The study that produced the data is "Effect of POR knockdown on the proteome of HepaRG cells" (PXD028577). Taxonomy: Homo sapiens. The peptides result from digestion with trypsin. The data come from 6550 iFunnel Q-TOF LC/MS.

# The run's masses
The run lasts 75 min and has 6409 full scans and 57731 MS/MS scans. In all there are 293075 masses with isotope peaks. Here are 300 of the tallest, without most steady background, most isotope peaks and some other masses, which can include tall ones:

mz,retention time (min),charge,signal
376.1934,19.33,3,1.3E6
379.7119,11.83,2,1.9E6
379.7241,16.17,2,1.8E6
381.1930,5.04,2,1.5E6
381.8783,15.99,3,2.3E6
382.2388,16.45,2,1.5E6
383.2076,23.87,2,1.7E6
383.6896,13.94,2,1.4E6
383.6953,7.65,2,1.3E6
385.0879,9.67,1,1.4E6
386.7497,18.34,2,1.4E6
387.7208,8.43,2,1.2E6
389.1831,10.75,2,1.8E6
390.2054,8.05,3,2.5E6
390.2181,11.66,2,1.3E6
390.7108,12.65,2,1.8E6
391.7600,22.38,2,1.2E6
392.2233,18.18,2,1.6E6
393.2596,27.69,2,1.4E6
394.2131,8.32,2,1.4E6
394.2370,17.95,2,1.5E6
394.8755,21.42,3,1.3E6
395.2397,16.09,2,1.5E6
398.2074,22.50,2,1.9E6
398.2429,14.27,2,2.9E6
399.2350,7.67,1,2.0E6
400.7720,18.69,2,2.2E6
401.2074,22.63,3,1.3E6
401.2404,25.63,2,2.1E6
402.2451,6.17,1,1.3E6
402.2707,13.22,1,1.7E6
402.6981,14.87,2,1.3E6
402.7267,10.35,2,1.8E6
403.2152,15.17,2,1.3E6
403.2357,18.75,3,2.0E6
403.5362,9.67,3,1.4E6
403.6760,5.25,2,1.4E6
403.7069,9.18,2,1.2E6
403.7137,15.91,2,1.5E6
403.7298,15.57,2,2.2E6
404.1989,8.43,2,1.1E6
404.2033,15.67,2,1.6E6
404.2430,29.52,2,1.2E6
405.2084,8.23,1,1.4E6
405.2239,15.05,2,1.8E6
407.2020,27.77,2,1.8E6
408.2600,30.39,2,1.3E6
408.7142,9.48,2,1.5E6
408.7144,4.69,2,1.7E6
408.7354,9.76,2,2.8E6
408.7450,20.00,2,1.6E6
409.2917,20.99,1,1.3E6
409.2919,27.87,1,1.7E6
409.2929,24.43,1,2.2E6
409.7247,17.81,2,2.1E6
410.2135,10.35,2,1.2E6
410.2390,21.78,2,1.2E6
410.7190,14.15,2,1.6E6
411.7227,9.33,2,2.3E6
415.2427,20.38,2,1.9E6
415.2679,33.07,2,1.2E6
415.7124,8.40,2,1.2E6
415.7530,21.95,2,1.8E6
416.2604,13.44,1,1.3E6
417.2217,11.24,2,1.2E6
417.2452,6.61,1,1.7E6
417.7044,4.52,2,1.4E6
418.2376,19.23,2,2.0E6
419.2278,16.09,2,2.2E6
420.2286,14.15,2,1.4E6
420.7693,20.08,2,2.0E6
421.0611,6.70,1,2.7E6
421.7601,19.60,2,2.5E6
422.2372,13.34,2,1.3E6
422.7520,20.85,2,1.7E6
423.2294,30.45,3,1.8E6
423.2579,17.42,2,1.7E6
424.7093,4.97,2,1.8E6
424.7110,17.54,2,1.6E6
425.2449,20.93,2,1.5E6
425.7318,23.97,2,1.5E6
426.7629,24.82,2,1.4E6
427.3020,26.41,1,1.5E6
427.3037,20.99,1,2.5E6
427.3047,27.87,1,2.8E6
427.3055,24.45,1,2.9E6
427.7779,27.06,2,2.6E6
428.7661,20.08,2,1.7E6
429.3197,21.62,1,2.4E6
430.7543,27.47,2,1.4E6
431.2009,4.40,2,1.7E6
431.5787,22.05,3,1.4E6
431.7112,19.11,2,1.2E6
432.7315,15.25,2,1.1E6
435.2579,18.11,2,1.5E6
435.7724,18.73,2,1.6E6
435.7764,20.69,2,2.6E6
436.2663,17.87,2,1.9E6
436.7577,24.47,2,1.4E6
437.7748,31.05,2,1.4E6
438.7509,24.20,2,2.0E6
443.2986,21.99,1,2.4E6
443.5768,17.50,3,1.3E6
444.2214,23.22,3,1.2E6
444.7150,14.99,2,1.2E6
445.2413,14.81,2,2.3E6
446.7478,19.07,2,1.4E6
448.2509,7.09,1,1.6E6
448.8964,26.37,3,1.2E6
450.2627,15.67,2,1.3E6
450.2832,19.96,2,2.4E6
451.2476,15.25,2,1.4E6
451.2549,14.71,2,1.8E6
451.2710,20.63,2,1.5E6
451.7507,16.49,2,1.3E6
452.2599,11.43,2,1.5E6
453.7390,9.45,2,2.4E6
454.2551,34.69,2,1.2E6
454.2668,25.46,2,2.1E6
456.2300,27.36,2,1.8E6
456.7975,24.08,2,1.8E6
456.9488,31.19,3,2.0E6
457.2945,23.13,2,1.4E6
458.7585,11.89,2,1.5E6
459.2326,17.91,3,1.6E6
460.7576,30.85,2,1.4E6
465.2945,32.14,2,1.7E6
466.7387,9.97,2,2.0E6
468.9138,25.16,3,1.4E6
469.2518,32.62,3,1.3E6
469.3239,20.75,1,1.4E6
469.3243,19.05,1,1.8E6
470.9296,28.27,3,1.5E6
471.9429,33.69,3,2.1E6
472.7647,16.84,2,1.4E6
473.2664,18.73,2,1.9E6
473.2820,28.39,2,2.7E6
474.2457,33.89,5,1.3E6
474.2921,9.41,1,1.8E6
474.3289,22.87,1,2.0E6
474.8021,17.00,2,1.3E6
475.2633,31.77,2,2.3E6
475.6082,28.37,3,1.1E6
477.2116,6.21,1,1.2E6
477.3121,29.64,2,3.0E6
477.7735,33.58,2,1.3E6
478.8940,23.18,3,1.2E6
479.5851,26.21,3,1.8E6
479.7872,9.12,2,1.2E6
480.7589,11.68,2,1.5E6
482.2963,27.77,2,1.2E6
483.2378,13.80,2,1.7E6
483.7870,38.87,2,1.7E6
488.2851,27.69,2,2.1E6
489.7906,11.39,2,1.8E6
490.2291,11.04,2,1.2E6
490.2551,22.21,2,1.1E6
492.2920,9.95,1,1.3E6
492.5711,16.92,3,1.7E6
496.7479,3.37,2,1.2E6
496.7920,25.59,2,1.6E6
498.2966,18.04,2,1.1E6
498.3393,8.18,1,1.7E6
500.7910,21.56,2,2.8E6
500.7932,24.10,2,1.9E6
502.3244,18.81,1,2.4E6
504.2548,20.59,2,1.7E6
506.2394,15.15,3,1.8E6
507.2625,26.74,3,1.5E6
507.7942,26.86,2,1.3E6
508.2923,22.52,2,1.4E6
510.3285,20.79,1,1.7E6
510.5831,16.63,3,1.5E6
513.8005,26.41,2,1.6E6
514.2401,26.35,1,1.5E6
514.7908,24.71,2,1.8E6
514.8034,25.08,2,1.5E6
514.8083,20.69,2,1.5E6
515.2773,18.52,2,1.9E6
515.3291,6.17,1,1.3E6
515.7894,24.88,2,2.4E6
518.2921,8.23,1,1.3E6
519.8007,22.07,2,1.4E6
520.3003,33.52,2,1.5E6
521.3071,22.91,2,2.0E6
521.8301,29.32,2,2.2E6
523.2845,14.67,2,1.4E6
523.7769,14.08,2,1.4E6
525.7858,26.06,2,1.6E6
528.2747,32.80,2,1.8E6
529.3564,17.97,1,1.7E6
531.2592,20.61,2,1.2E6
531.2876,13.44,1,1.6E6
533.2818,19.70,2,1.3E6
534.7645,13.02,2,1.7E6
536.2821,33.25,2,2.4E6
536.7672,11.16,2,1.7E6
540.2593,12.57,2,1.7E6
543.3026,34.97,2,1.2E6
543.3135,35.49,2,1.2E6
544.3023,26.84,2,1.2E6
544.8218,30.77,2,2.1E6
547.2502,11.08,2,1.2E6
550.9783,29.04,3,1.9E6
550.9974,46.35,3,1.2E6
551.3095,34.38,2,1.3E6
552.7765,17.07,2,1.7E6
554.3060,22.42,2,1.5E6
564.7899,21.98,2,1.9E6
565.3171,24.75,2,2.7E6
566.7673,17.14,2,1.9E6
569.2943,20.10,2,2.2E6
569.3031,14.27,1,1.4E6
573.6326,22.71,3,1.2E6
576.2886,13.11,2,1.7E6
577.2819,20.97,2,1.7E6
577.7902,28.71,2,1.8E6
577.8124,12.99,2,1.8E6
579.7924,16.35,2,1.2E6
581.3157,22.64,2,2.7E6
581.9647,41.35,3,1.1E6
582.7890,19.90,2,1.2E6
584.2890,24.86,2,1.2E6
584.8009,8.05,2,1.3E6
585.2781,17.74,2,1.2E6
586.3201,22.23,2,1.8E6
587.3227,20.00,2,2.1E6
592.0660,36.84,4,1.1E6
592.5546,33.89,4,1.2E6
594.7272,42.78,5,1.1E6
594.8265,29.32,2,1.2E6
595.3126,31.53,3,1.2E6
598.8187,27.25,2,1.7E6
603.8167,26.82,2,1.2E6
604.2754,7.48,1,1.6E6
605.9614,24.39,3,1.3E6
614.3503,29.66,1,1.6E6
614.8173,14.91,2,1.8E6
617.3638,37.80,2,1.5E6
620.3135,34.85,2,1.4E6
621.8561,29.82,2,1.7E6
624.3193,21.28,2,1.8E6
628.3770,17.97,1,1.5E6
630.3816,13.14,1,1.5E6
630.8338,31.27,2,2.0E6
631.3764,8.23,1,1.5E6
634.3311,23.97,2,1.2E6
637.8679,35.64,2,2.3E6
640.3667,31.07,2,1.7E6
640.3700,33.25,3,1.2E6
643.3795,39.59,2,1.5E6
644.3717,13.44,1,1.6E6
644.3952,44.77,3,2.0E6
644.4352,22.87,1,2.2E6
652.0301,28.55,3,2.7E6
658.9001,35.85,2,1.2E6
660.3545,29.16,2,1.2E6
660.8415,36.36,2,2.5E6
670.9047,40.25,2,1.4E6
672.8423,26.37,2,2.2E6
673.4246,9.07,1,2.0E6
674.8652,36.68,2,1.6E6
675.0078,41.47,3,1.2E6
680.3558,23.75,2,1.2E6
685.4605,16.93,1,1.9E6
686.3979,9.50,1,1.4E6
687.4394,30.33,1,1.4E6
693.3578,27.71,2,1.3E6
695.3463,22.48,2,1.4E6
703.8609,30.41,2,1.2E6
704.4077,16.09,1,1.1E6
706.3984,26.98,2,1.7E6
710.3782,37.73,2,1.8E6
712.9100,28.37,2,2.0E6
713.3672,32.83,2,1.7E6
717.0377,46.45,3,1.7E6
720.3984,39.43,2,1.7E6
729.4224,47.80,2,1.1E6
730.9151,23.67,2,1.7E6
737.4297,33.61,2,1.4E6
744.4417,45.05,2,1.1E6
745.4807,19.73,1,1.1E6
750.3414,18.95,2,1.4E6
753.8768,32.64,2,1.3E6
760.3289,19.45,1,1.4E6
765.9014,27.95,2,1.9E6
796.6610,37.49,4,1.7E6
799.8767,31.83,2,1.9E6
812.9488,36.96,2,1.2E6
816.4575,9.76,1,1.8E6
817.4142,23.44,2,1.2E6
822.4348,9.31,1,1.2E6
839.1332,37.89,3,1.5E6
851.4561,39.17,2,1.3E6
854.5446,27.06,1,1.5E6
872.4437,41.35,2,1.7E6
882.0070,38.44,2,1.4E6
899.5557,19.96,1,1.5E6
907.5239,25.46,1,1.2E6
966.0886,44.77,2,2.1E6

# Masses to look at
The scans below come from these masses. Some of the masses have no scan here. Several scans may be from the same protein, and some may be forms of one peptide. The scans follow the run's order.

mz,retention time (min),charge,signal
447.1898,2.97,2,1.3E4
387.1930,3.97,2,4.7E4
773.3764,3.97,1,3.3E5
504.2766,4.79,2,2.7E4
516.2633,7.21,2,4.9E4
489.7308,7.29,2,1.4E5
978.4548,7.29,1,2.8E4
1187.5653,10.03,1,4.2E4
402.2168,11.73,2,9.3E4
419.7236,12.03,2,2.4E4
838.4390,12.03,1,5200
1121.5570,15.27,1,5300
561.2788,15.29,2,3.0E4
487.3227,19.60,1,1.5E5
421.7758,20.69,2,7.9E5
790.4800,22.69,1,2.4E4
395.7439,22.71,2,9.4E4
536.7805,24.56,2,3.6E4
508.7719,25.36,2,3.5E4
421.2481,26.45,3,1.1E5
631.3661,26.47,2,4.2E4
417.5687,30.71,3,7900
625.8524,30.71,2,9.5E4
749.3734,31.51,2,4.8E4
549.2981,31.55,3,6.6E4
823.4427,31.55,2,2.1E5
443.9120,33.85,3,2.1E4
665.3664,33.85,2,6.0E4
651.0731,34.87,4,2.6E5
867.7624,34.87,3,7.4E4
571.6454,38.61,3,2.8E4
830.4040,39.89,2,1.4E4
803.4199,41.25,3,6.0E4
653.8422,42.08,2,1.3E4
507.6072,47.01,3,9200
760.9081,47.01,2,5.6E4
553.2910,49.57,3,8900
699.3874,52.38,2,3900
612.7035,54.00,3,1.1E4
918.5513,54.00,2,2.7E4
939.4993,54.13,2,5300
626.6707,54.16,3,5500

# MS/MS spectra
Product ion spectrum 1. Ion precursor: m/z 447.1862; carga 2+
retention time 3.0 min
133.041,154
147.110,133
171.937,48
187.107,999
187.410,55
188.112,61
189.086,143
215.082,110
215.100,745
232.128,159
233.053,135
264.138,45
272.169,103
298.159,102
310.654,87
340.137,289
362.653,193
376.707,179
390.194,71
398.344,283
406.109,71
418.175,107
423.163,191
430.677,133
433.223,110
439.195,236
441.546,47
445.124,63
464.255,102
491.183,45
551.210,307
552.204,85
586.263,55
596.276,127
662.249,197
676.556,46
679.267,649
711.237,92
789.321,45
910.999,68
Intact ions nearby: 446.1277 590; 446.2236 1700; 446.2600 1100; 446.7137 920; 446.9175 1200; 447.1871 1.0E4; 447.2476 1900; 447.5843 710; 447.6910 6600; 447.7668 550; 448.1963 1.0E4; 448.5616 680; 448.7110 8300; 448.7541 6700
Top candidate: DVQDEC(cam)K, strong
Source protein: Oxaloacetate tautomerase FAHD1, mitochondrial (FAHD1, Q6P587)
Assignments: 187.107 [a2]; 215.100 [b2]; 679.267 [y5]; 551.210 [y4]; 340.137 [y5^2]; 662.249 [y5-NH3]; 133.041 [imm C(cam)]; 147.110 [y1]; 418.175 [y3-H2O]; 188.112 [a2 M+1]

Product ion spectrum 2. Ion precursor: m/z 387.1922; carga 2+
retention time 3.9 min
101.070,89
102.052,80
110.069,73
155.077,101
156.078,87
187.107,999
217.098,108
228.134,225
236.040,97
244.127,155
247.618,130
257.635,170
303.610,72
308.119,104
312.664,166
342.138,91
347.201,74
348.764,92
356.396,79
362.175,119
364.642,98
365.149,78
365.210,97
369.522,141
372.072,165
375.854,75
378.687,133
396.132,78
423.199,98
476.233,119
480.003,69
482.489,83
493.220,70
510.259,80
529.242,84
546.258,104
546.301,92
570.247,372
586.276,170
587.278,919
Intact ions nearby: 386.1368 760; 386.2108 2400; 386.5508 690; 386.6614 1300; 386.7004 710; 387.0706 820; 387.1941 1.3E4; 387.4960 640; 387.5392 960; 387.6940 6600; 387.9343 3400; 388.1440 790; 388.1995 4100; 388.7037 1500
Top candidate: VQQSSGPA, strong
Source protein: Mitochondrial import inner membrane translocase subunit Tim10 (TIMM10, P62072)
Assignments: 187.107 [y2]; 587.278 [b6]; 570.247 [b6-NH3]; 228.134 [b2]; 244.127 [y3]; 378.687 [parent-NH3^2]; 546.258 [y6]; 101.070 [imm Q]

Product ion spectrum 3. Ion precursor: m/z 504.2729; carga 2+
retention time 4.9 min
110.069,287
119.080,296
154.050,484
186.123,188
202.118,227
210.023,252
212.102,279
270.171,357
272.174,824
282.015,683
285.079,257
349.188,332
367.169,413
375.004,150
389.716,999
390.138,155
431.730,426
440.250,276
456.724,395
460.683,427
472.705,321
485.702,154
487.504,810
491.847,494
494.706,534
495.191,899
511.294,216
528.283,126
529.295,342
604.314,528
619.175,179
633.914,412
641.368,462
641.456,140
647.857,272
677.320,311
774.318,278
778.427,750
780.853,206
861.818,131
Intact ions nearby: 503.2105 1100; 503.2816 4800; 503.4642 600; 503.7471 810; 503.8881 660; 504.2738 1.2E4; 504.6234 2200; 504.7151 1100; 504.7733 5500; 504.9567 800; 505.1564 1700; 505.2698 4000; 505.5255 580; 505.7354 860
Top candidate: TQHIQQPR, very strong
Source protein: Death-associated protein 1 (DAP, P51397)
Assignments: 389.716 [y6^2]; 272.174 [y2]; 778.427 [y6]; 641.368 [y5]; 367.169 [b3]; 110.069 [imm H]; 212.102 [b2-H2O]; 202.118 [a2]; 528.283 [y4]

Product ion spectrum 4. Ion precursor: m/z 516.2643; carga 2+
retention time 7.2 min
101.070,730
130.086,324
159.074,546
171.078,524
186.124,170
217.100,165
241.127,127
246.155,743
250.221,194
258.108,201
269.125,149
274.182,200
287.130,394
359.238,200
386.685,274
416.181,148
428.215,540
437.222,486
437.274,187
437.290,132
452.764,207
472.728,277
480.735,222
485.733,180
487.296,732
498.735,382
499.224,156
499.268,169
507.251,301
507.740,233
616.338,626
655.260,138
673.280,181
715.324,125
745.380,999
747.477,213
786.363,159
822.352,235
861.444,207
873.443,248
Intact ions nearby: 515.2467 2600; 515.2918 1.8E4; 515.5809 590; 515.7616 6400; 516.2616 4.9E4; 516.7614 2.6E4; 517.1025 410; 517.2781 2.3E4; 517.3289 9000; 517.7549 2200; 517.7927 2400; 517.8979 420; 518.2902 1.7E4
Top candidate: ASQEEQIAR, strong
Source protein: Periplakin (PPL, O60437)
Assignments: 745.380 [y6]; 246.155 [y2]; 487.296 [y4]; 101.070 [imm Q]; 616.338 [y5]; 159.074 [b2]; 428.215 [y7-H2O^2]; 437.222 [y7^2]; 287.130 [b3]; 507.251 [parent-H2O^2]; 873.443 [y7]; 507.740 [parent-NH3^2]; 480.735 [y8^2]; 258.108 [QE internal]; 359.238 [y3]; 673.280 [b6]; 786.363 [b7]; 269.125 [b3-H2O]; 416.181 [b4]; 655.260 [b6-H2O]

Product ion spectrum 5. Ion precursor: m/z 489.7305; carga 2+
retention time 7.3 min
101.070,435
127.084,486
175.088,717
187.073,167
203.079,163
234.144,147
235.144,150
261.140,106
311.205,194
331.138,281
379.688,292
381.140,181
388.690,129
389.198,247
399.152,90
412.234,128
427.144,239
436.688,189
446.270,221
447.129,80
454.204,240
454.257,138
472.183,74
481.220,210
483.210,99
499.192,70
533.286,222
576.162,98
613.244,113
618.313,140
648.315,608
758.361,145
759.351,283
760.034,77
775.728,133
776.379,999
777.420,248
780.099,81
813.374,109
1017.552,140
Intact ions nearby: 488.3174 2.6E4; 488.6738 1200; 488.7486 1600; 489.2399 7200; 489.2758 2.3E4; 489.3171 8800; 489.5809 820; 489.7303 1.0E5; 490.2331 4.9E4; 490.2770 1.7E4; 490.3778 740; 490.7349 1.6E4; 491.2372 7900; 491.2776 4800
Top candidate: AMQDAEVSK, very strong
Source protein: Stress-70 protein, mitochondrial (HSPA9, P38646)
Assignments: 776.379 [y7]; 175.088 [a2]; 648.315 [y6]; 101.070 [imm Q]; 379.688 [y7-H2O^2]; 759.351 [y7-NH3]; 331.138 [b3]; 454.204 [y8^2]; 533.286 [y5]; 481.220 [parent-NH3^2]; 234.144 [y2]; 758.361 [y7-H2O]; 388.690 [y7^2]; 499.192 [b5-H2O]

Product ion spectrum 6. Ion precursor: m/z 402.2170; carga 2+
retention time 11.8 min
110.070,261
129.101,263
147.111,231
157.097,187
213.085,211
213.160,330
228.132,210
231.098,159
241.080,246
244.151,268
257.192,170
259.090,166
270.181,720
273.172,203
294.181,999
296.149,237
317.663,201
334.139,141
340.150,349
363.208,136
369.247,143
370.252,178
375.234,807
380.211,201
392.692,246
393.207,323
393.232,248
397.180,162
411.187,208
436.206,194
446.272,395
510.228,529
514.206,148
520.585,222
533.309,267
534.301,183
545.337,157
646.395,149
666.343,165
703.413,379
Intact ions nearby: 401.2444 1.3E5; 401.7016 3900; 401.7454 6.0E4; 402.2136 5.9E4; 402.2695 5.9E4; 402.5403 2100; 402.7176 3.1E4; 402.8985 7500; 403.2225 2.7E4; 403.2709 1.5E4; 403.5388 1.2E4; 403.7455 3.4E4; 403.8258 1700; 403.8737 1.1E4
Top candidate: EEVASLR, strong
Source protein: Periplakin (PPL, O60437)
Assignments: 375.234 [y3]; 446.272 [y4]; 340.150 [b3-H2O]; 393.207 [parent-H2O^2]; 241.080 [b2-H2O]; 411.187 [b4-H2O]; 273.172 [y5^2]; 259.090 [b2]; 231.098 [a2]; 545.337 [y5]

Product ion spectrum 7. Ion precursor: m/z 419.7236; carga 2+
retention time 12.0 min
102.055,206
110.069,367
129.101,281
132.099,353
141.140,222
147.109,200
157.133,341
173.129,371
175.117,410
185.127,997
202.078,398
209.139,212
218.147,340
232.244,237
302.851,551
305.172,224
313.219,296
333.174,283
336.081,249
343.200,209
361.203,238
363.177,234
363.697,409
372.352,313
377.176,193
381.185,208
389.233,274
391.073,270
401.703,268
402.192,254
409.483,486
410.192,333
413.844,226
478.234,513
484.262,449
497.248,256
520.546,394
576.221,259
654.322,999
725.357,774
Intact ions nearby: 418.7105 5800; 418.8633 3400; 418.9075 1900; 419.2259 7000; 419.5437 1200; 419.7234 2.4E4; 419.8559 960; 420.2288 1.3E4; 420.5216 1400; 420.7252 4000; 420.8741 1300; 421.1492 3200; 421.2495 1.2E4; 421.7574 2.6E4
Top candidate: IAASSSFR, very strong
Source protein: Endophilin-A2 (SH3GL1, Q99961)
Assignments: 654.322 [y6]; 185.127 [b2]; 725.357 [y7]; 478.234 [y4-H2O]; 175.117 [y1]; 157.133 [a2]; 363.177 [y7^2]; 343.200 [b4]

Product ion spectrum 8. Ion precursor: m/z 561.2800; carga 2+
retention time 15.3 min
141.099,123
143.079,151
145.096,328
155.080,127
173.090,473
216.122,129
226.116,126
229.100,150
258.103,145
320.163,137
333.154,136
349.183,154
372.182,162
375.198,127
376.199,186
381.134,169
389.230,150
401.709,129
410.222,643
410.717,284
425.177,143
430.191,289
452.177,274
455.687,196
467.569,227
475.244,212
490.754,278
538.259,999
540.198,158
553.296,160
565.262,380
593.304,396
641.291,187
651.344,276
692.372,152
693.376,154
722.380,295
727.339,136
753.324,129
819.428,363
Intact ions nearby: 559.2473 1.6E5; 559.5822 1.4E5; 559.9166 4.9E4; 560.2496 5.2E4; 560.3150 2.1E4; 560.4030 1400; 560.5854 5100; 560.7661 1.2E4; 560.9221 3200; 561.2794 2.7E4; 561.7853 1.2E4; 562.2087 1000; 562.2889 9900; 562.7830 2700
Top candidate: TAEQVMISSR, strong
Source protein: Flavin-containing monooxygenase 3 (FMO3, P31513)
Assignments: 173.090 [b2]; 593.304 [y5]; 145.096 [a2]; 430.191 [b4]; 410.717 [y7^2]; 475.244 [y8^2]; 349.183 [y3]; 692.372 [y6]; 401.709 [y7-H2O^2]; 155.080 [b2-H2O]

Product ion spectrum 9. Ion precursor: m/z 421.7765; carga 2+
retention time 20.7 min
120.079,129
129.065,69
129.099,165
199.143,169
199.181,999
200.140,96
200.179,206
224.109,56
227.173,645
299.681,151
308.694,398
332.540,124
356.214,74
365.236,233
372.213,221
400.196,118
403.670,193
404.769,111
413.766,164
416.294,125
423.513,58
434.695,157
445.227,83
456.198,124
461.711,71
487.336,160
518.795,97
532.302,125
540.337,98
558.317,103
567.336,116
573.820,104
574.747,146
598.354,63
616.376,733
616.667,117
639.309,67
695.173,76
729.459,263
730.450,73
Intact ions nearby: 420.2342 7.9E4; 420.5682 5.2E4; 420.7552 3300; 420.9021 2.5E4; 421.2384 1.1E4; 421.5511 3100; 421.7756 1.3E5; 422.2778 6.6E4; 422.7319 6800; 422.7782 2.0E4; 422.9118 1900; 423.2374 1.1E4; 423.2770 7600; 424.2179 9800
Top candidate: LLEALRK, moderate; alternatively IIEARLK, very weak
Source protein: Cytochrome P450 2E1 (CYP2E1, P05181) (or a close relative), if the peptide is right
Assignments for the leading candidate: 199.181 [a2]; 616.376 [y5]; 227.173 [b2]; 308.694 [y5^2]; 729.459 [y6]; 365.236 [y6^2]; 487.336 [y4]; 416.294 [y3]; 540.337 [b5]; 356.214 [b3]

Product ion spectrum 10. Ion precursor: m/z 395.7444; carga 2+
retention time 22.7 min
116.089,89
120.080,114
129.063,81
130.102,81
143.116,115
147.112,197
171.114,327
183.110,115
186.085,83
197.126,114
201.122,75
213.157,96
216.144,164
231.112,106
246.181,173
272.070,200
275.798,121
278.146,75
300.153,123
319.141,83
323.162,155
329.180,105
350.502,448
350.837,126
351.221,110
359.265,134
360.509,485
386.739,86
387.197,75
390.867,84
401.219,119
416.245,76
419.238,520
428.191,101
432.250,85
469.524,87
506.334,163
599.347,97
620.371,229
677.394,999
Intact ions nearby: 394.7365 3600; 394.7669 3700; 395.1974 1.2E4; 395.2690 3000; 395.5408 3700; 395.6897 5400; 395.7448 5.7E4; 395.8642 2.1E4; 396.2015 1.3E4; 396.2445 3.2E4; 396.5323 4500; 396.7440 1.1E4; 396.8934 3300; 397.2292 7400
Top candidate: IGNFIVK, very strong
Source protein: Sorbitol dehydrogenase (SORD, Q00796)
Assignments: 677.394 [y6]; 171.114 [b2]; 620.371 [y5]; 147.112 [y1]; 246.181 [y2]; 506.334 [y4]; 359.265 [y3]; 143.116 [a2]; 120.080 [imm F]; 386.739 [parent-H2O^2]; 319.141 [GNF internal]

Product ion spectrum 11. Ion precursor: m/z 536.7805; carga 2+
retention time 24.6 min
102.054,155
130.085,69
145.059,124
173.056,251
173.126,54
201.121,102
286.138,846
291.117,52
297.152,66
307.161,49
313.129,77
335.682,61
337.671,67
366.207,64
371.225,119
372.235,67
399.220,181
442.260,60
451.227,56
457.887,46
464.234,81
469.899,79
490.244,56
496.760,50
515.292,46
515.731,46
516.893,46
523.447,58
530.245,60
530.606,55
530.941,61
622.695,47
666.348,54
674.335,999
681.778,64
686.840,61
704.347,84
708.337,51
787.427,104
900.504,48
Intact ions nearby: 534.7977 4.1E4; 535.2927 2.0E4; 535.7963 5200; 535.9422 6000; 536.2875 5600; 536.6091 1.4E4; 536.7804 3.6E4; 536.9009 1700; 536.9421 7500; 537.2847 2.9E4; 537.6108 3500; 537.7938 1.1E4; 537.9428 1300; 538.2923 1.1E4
Top candidate: none found

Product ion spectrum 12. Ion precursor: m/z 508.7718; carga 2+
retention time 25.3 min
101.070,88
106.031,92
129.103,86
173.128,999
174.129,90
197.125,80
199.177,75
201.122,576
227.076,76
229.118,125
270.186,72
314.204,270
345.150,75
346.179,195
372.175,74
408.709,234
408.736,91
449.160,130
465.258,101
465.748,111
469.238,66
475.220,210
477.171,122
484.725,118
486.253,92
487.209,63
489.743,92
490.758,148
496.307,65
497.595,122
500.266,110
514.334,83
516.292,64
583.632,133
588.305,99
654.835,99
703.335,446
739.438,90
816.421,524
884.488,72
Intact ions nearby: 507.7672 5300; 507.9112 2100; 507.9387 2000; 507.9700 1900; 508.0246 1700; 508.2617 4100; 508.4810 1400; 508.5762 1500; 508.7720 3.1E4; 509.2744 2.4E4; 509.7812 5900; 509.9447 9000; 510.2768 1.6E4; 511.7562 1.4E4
Top candidate: SLLDLENGR, very strong
Source protein: Periplakin (PPL, O60437)
Assignments: 173.128 [a2]; 201.122 [b2]; 816.421 [y7]; 703.335 [y6]; 314.204 [b3]; 408.709 [y7^2]; 475.220 [y4]; 346.179 [y3]; 229.118 [LD internal]; 500.266 [parent-NH3^2]; 465.258 [y8^2]; 588.305 [y5]; 174.129 [a2 M+1]

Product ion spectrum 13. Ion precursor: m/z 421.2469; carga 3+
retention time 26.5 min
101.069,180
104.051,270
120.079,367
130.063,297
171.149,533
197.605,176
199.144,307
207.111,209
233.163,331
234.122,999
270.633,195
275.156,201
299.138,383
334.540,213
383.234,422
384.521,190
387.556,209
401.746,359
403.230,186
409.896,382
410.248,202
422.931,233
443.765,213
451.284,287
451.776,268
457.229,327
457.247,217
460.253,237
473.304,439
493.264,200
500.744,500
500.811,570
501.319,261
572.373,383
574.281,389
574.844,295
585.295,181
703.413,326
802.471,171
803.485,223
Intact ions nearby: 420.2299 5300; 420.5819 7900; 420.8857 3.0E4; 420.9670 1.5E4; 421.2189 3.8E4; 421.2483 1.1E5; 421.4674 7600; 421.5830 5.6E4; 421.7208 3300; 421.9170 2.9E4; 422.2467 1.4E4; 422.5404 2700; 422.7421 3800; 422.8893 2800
Top candidate: NFVVVMVTKPK, very strong
Source protein: UV excision repair protein RAD23 homolog B (RAD23B, P54727)
Assignments: 234.122 [a2]; 500.811 [y9^2]; 473.304 [y4]; 383.234 [y10^3]; 572.373 [y5]; 120.079 [imm F]; 401.746 [y7^2]; 703.413 [y6]; 451.284 [y8^2]; 104.051 [imm M]; 460.253 [b4]; 802.471 [y7]

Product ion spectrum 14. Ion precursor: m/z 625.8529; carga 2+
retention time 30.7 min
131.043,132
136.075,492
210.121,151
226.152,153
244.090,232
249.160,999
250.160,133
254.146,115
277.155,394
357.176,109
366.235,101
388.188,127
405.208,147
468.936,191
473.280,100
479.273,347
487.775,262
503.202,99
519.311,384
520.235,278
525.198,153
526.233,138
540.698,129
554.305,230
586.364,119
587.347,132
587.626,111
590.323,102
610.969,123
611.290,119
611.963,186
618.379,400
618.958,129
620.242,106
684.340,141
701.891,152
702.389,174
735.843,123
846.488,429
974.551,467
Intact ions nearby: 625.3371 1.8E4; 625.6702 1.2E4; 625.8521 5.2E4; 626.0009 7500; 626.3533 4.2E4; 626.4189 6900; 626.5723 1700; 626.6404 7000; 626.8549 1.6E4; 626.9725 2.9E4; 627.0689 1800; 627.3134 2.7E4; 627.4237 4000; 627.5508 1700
Top candidate: YIQDIVASTLK, very strong
Source protein: Aldehyde oxidase (AOX1, Q06278)
Assignments: 249.160 [a2]; 136.075 [imm Y]; 974.551 [y9]; 846.488 [y8]; 618.379 [y6]; 277.155 [b2]; 519.311 [y5]; 479.273 [y9-NH3^2]; 520.235 [b4]; 487.775 [y9^2]; 244.090 [QD internal]; 405.208 [b3]; 388.188 [b3-NH3]; 357.176 [IQD internal]; 366.235 [y7^2]; 503.202 [b4-NH3]

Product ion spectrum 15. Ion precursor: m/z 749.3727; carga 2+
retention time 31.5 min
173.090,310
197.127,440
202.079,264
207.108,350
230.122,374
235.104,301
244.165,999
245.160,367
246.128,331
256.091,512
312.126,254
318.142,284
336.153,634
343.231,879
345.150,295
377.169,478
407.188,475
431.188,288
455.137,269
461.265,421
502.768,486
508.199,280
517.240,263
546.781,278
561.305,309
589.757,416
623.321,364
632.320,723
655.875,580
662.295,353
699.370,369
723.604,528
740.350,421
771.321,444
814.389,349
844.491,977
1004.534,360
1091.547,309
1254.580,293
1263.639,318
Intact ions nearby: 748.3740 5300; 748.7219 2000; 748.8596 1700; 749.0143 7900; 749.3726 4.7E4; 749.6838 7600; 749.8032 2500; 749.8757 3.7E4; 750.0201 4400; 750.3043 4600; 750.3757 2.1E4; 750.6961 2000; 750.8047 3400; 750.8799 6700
Top candidate: SFTASC(cam)PVSAFVPK, very strong
Source protein: Oxaloacetate tautomerase FAHD1, mitochondrial (FAHD1, Q6P587)
Assignments: 244.165 [y2]; 844.491 [y8]; 343.231 [y3]; 632.320 [y12^2]; 336.153 [b3]; 502.768 [y9^2]; 407.188 [b4]; 197.127 [PV internal]; 623.321 [y12-H2O^2]; 1004.534 [y9]; 1263.639 [y12]; 173.090 [TA internal]; 1091.547 [y10]; 235.104 [b2]; 1254.580 [b12]; 318.142 [b3-H2O]

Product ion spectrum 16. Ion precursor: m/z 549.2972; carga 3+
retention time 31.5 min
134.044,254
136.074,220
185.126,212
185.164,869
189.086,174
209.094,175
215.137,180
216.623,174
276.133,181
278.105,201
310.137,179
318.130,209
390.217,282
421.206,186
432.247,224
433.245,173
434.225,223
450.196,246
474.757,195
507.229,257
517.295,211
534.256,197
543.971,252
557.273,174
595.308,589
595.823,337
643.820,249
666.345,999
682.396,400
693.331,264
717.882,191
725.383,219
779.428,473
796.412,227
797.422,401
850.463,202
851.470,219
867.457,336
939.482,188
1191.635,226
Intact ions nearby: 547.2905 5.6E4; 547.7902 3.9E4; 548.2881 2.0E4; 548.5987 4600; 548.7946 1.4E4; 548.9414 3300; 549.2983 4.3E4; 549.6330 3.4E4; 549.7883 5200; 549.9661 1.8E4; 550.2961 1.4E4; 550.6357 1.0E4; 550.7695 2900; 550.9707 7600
Top candidate: VINEPTAAALAYGLDK, strong
Source protein: Stress-70 protein, mitochondrial (HSPA9, P38646)
Assignments: 666.345 [y6]; 185.164 [a2]; 595.308 [y5]; 779.428 [y7]; 595.823 [y12^2]; 867.457 [b9]; 390.217 [y7^2]; 796.412 [b8]; 432.247 [y4]; 136.074 [imm Y]; 851.470 [y8 M+1]; 725.383 [b7]; 850.463 [y8]; 216.623 [y4^2]

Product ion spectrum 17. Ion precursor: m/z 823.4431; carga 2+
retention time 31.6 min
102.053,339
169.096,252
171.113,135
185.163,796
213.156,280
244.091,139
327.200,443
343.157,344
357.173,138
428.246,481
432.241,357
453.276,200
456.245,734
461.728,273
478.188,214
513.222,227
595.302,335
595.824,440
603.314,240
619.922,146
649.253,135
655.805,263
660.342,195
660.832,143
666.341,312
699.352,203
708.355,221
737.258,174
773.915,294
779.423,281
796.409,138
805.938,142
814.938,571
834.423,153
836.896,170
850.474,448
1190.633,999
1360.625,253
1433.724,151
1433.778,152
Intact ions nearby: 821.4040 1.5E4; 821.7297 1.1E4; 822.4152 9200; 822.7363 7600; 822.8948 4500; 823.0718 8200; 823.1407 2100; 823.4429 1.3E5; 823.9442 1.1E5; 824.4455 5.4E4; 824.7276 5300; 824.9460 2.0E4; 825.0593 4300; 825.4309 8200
Same neutral mass as scan 16, in a different charge state and at about the same time. Recurring here: scan 16's b8, y4, y5, y6, y7, y8 and y12^2.
Top candidate: VINEPTAAALAYGLDK, very strong
Source protein: Stress-70 protein, mitochondrial (HSPA9, P38646)
Assignments: 1190.633 [y12]; 185.163 [a2]; 456.245 [b4]; 814.938 [parent-NH3^2]; 428.246 [a4]; 850.474 [y8]; 327.200 [b3]; 595.824 [y12^2]; 432.241 [y4]; 102.053 [imm E]; 595.302 [y5]; 666.341 [y6]; 773.915 [y15^2]; 779.423 [y7]; 213.156 [b2]; 708.355 [b7-NH3]; 660.342 [y13^2]; 1433.724 [y14]; 244.091 [NE internal]; 357.173 [INE internal]; 796.409 [b8]; 171.113 [GL internal]

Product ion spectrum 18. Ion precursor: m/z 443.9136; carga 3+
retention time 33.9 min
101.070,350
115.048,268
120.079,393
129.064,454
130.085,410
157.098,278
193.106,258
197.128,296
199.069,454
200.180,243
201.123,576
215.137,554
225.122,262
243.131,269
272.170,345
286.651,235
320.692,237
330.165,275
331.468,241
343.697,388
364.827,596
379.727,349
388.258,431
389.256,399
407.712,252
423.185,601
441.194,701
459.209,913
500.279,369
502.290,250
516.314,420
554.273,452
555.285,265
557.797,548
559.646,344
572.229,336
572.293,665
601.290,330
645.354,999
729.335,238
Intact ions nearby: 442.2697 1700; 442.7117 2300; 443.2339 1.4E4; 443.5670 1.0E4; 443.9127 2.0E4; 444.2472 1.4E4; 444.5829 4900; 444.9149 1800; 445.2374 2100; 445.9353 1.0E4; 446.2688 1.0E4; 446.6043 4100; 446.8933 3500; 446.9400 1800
Top candidate: ELSELIEQLQK, very strong
Source protein: Periplakin (PPL, O60437)
Assignments: 645.354 [y5]; 459.209 [b4]; 441.194 [b4-H2O]; 572.293 [b5]; 201.123 [LS internal]; 215.137 [a2]; 554.273 [b5-H2O]; 388.258 [y3]; 516.314 [y4]; 130.085 [y1-NH3]; 101.070 [imm Q]; 379.727 [y6^2]; 330.165 [b3]; 243.131 [b2]; 225.122 [b2-H2O]

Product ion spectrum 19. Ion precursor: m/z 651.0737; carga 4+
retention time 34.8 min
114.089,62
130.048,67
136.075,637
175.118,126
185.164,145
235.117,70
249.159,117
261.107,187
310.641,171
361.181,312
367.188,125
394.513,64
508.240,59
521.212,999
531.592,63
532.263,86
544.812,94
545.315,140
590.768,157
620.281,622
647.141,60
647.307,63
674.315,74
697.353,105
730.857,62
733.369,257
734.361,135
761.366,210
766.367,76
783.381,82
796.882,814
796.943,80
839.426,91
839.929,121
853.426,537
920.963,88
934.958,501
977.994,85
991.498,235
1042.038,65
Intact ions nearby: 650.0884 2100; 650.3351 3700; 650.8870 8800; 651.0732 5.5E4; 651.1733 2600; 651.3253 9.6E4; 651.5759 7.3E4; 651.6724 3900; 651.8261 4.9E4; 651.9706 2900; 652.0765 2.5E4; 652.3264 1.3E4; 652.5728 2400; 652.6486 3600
Top candidate: FVNQHLC(cam)GSHLVEALYLVC(cam)GER, strong
Source protein: Insulin, isoform 2 (INS-IGF2, F8WCM5) (or a close relative)
Assignments: 521.212 [y4]; 796.882 [b14^2]; 136.075 [imm Y]; 620.281 [y5]; 853.426 [b15^2]; 934.958 [b16^2]; 733.369 [y6]; 991.498 [b17^2]; 761.366 [b13^2]; 261.107 [y4^2]; 310.641 [y5^2]; 590.768 [b10^2]; 175.118 [y1]; 367.188 [y6^2]; 532.263 [y9-NH3^2]; 531.592 [b14^3]; 647.307 [b11^2]

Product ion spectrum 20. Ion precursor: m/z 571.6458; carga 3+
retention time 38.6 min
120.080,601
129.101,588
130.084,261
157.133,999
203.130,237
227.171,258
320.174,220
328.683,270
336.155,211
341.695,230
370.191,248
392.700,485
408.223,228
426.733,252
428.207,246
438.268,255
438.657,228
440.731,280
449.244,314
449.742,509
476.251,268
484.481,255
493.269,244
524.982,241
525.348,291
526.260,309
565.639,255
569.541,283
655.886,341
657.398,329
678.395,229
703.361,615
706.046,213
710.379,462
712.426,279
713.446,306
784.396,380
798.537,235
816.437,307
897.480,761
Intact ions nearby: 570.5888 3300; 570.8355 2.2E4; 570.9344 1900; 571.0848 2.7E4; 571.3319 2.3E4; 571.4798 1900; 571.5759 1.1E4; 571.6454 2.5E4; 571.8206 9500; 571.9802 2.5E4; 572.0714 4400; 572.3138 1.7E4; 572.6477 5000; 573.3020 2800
Top candidate: YEHLLQLLDLAQEK, weak
Source protein: Periplakin (PPL, O60437), if the peptide is right
Assignments: 897.480 [b7]; 703.361 [y6]; 129.101 [y1-H2O]; 392.700 [b6^2]; 710.379 [b12-H2O^2]; 784.396 [b6]; 449.244 [b7^2]; 816.437 [y7]; 440.731 [b7-NH3^2]; 130.084 [y1-NH3]; 565.639 [parent-H2O^3]

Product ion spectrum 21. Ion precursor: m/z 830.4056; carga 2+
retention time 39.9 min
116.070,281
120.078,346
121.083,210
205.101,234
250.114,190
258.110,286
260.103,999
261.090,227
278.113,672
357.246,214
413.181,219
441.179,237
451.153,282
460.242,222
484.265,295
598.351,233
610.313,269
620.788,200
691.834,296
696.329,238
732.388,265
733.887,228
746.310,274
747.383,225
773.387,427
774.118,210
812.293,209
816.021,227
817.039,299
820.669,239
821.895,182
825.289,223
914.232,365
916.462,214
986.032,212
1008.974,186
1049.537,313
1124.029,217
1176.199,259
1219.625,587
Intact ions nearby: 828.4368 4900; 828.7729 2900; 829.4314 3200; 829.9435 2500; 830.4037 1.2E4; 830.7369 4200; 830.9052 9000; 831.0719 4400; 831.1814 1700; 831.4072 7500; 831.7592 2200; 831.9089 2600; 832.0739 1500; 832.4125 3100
Top candidate: no confident match

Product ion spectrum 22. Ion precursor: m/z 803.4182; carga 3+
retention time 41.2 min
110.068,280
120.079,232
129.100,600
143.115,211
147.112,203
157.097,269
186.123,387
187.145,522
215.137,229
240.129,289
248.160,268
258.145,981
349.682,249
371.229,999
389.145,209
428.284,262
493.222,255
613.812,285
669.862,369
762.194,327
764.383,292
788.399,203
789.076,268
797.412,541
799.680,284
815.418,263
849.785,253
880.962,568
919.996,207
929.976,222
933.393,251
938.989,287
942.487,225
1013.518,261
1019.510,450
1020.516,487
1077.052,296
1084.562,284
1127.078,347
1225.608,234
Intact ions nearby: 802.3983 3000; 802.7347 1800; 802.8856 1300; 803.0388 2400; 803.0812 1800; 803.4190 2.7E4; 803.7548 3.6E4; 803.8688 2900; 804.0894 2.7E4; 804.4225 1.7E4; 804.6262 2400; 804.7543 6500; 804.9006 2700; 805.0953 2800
Top candidate: (carb)-LTLYDIAHTPGVAADLSHIETK, weak
Source protein: Malate dehydrogenase, mitochondrial (MDH2, P40926), if the peptide is right
Assignments: 371.229 [b3]; 258.145 [b2]; 797.412 [parent-H2O^3]; 1019.510 [y19^2]; 1084.562 [y10]; 157.097 [b1]; 248.160 [y2]; 815.418 [b7-H2O]; 1013.518 [y9]; 1225.608 [b11]; 942.487 [y8]; 147.112 [y1]; 788.399 [y15^2]

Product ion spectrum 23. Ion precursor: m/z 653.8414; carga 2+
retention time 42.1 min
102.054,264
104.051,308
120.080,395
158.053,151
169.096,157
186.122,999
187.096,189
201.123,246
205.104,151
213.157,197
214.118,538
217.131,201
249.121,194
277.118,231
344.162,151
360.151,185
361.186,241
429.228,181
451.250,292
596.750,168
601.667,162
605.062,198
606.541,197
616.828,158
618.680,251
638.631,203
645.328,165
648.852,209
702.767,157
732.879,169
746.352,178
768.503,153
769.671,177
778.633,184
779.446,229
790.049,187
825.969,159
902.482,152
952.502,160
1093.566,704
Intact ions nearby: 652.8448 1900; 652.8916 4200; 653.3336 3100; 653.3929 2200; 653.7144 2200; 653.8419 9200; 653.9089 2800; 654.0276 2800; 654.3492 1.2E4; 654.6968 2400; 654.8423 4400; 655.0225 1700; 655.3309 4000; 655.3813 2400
Top candidate: NVFTQFYIFK, weak
Source protein: Testis-expressed protein 11 (TEX11, Q8IYF3), if the peptide is right
Assignments: 186.122 [a2]; 1093.566 [y8]; 214.118 [b2]; 120.080 [imm F]; 361.186 [b3]; 645.328 [parent-NH3^2]; 344.162 [b3-NH3]

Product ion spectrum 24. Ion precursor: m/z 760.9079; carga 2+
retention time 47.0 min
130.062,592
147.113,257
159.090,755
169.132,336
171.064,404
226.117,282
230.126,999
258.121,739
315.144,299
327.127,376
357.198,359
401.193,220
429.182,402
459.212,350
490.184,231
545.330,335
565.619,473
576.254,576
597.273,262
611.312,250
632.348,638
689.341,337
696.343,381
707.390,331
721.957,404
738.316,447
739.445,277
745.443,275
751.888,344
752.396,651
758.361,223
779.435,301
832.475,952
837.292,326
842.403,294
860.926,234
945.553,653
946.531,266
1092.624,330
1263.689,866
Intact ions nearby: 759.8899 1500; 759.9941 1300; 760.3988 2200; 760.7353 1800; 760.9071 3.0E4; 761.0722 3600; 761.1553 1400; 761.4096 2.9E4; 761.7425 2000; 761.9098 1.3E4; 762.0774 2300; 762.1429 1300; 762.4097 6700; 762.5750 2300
Top candidate: WAGGGFLSTVGDLLK, very strong
Source protein: Serine beta-lactamase-like protein LACTB, mitochondrial (LACTB, P83111)
Assignments: 230.126 [a2]; 832.475 [y8]; 1263.689 [y13]; 159.090 [imm W]; 258.121 [b2]; 945.553 [y9]; 752.396 [parent-NH3^2]; 632.348 [y13^2]; 576.254 [b6]; 429.182 [b5]; 689.341 [b7]; 545.330 [y5]; 1092.624 [y10]; 315.144 [b3]; 745.443 [y7]; 147.113 [y1]; 758.361 [b8-H2O]; 401.193 [a5]

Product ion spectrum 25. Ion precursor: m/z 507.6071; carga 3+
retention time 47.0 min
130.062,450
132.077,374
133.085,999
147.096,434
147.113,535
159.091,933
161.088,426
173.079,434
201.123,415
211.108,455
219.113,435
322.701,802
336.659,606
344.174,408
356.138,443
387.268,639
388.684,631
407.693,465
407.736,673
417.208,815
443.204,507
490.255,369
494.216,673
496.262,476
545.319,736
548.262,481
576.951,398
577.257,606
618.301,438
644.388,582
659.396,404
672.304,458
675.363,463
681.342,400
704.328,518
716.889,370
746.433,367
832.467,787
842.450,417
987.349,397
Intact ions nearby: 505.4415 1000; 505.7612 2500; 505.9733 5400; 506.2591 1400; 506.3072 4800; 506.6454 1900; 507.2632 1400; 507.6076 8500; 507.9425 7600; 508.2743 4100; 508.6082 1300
Same neutral mass as scan 24, at another charge and at about the same time. Shared peaks include that scan's y1, y5 and y8.
Top candidate: WAGGGFLSTVGDLLK, strong
Source protein: Serine beta-lactamase-like protein LACTB, mitochondrial (LACTB, P83111)
Assignments: 159.091 [imm W]; 322.701 [y6^2]; 832.467 [y8]; 545.319 [y5]; 407.736 [y8-H2O^2]; 644.388 [y6]; 147.113 [y1]

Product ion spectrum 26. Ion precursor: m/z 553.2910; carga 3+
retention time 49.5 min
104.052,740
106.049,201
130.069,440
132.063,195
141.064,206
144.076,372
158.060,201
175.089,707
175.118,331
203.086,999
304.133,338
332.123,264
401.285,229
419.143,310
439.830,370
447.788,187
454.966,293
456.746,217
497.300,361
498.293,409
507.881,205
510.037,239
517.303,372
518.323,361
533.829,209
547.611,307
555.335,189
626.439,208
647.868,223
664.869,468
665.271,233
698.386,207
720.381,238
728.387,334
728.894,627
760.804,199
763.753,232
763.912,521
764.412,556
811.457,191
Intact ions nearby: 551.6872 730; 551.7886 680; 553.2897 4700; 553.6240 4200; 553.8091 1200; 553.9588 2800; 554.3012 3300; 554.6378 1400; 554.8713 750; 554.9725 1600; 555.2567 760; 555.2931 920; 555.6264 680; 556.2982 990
Top candidate: MAESMLAILC(cam)HILR, very strong
Source protein: E3 ubiquitin-protein ligase HUWE1 (HUWE1, Q7Z6Z7)
Assignments: 203.086 [b2]; 104.052 [imm M]; 175.089 [a2]; 764.412 [y13^2 M+1]; 763.912 [y13^2]; 498.293 [y8^2]; 304.133 [a3]; 728.387 [y12^2]; 175.118 [y1]; 547.611 [parent-NH3^3]; 332.123 [b3]; 401.285 [y3]; 698.386 [y5]; 811.457 [y6]

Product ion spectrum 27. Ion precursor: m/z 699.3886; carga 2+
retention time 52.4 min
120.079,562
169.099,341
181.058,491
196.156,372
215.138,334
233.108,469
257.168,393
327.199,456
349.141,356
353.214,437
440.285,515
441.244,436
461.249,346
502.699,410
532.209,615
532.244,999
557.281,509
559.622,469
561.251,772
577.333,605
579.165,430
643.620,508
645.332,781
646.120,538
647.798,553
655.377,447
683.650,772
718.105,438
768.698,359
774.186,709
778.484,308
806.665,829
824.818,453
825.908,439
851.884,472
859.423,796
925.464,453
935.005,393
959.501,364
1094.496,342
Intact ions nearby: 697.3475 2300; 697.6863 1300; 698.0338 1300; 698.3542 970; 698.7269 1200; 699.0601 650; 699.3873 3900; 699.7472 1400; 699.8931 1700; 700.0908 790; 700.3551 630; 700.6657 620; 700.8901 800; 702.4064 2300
Top candidate: (carb)-LVAIVDVIDQNR, weak
Source protein: Large ribosomal subunit protein eL14 (RPL14, P50914), if the peptide is right
Assignments: 532.244 [y4]; 859.423 [y7]; 645.332 [y5]; 440.285 [b4]; 327.199 [b3]

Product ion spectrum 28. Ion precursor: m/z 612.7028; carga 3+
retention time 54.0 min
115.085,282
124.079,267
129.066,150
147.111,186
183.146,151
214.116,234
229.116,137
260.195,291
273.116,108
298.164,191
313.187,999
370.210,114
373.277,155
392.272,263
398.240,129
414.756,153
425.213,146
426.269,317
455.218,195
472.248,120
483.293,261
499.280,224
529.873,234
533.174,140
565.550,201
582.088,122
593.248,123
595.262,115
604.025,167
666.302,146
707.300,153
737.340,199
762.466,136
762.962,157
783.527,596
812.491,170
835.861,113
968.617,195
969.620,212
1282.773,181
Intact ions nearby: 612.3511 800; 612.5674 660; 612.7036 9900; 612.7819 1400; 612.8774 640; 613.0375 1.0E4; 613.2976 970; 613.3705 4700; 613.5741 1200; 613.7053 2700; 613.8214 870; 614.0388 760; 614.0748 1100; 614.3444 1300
Top candidate: (carb)-VAVLGASGGIGQPLSLLLK, strong
Source protein: Malate dehydrogenase, mitochondrial (MDH2, P40926)
Assignments: 313.187 [b3]; 783.527 [y7]; 426.269 [b4]; 260.195 [y2]; 115.085 [a1]; 392.272 [y7^2]; 483.293 [b5]; 214.116 [b2]; 969.620 [y9 M+1]; 968.617 [y9]; 147.111 [y1]; 1282.773 [y13]; 762.962 [y16^2 M+1]; 373.277 [y3]; 129.066 [GA internal]; 762.466 [y16^2]; 273.116 [GASG internal]

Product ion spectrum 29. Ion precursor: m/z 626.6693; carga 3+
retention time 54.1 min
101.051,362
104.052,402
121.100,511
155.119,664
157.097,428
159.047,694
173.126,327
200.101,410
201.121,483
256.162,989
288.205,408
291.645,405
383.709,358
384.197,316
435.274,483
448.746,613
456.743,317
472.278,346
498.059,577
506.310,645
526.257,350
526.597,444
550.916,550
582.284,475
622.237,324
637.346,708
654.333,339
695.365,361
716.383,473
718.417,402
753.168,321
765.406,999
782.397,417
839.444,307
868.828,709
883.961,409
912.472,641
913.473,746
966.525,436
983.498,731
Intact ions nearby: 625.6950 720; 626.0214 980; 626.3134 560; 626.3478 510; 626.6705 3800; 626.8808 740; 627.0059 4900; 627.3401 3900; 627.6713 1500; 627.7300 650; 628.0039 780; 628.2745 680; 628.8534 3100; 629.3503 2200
Top candidate: LSPDAVAQLAFQMAFLR, very strong
Source protein: Carnitine O-palmitoyltransferase 2, mitochondrial (CPT2, P23786)
Assignments: 765.406 [y6]; 913.473 [y7 M+1]; 983.498 [y8]; 637.346 [y5]; 506.310 [y4]; 912.472 [y7]; 435.274 [y3]; 201.121 [b2]; 582.284 [PDAVAQ internal]; 966.525 [b10]; 782.397 [b8]; 288.205 [y2]; 104.052 [imm M]; 173.126 [a2]; 456.743 [y7^2]; 839.444 [y15^2]

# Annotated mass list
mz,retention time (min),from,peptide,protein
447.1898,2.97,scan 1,DVQDEC(cam)K,FAHD1
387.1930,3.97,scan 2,VQQSSGPA,TIMM10
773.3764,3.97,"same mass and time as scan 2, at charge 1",VQQSSGPA,TIMM10
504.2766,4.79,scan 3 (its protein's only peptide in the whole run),TQHIQQPR,DAP (rests on one peptide)
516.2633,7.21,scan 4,ASQEEQIAR,PPL
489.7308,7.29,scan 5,AMQDAEVSK,HSPA9
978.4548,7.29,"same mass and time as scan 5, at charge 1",AMQDAEVSK,HSPA9
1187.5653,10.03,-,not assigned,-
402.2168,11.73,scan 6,EEVASLR,PPL
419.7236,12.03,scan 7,IAASSSFR,SH3GL1
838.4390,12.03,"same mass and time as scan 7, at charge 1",IAASSSFR,SH3GL1
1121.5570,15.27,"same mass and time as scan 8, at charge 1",TAEQVMISSR,FMO3
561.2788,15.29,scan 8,TAEQVMISSR,FMO3
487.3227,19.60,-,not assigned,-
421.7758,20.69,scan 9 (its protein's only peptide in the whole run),LLEALRK (uncertain),"CYP2E1 (or a close relative), if the peptide is right (rests on one peptide)"
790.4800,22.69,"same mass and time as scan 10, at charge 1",IGNFIVK,SORD
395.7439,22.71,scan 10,IGNFIVK,SORD
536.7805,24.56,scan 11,not assigned,-
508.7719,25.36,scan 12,SLLDLENGR,PPL
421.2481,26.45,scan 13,NFVVVMVTKPK,RAD23B
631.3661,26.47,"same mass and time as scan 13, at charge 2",NFVVVMVTKPK,RAD23B
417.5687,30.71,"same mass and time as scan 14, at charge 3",YIQDIVASTLK,AOX1
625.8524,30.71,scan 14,YIQDIVASTLK,AOX1
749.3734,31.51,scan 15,SFTASC(cam)PVSAFVPK,FAHD1
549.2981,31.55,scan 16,VINEPTAAALAYGLDK,HSPA9
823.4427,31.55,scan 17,VINEPTAAALAYGLDK,HSPA9
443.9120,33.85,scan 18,ELSELIEQLQK,PPL
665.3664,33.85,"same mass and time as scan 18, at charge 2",ELSELIEQLQK,PPL
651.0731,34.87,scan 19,FVNQHLC(cam)GSHLVEALYLVC(cam)GER,INS-IGF2 (or a close relative)
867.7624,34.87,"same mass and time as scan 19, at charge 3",FVNQHLC(cam)GSHLVEALYLVC(cam)GER,INS-IGF2 (or a close relative)
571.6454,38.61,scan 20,YEHLLQLLDLAQEK (uncertain),"PPL, if the peptide is right"
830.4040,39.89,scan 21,not assigned,-
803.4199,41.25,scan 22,(carb)-LTLYDIAHTPGVAADLSHIETK (only a guess),"MDH2, if the peptide is right"
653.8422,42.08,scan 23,NVFTQFYIFK (uncertain),"TEX11, if the peptide is right"
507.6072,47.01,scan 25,WAGGGFLSTVGDLLK,LACTB
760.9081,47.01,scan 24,WAGGGFLSTVGDLLK,LACTB
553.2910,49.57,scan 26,MAESMLAILC(cam)HILR,HUWE1
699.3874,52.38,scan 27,(carb)-LVAIVDVIDQNR (only a guess),"RPL14, if the peptide is right"
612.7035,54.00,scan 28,(carb)-VAVLGASGGIGQPLSLLLK,MDH2
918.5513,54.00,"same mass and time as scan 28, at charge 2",(carb)-VAVLGASGGIGQPLSLLLK,MDH2
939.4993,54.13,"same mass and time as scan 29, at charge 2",LSPDAVAQLAFQMAFLR,CPT2
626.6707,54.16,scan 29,LSPDAVAQLAFQMAFLR,CPT2

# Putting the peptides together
- Scans 1 and 15: 2 peptides of Oxaloacetate tautomerase FAHD1, mitochondrial (FAHD1, Q6P587). These scans cover residues 104-110 and 121-134 of its 221 residues.
- Scans 4, 6, 12 and 18: 4 peptides of Periplakin (PPL, O60437). These scans cover residues 26-36, 810-818, 1306-1312 and 1330-1338 of its 1756 residues. Scan 20 may belong here too.
- Scans 5, 16 and 17: 2 peptides of Stress-70 protein, mitochondrial (HSPA9, P38646). These scans cover residues 219-234 and 369-377 of its 679 residues.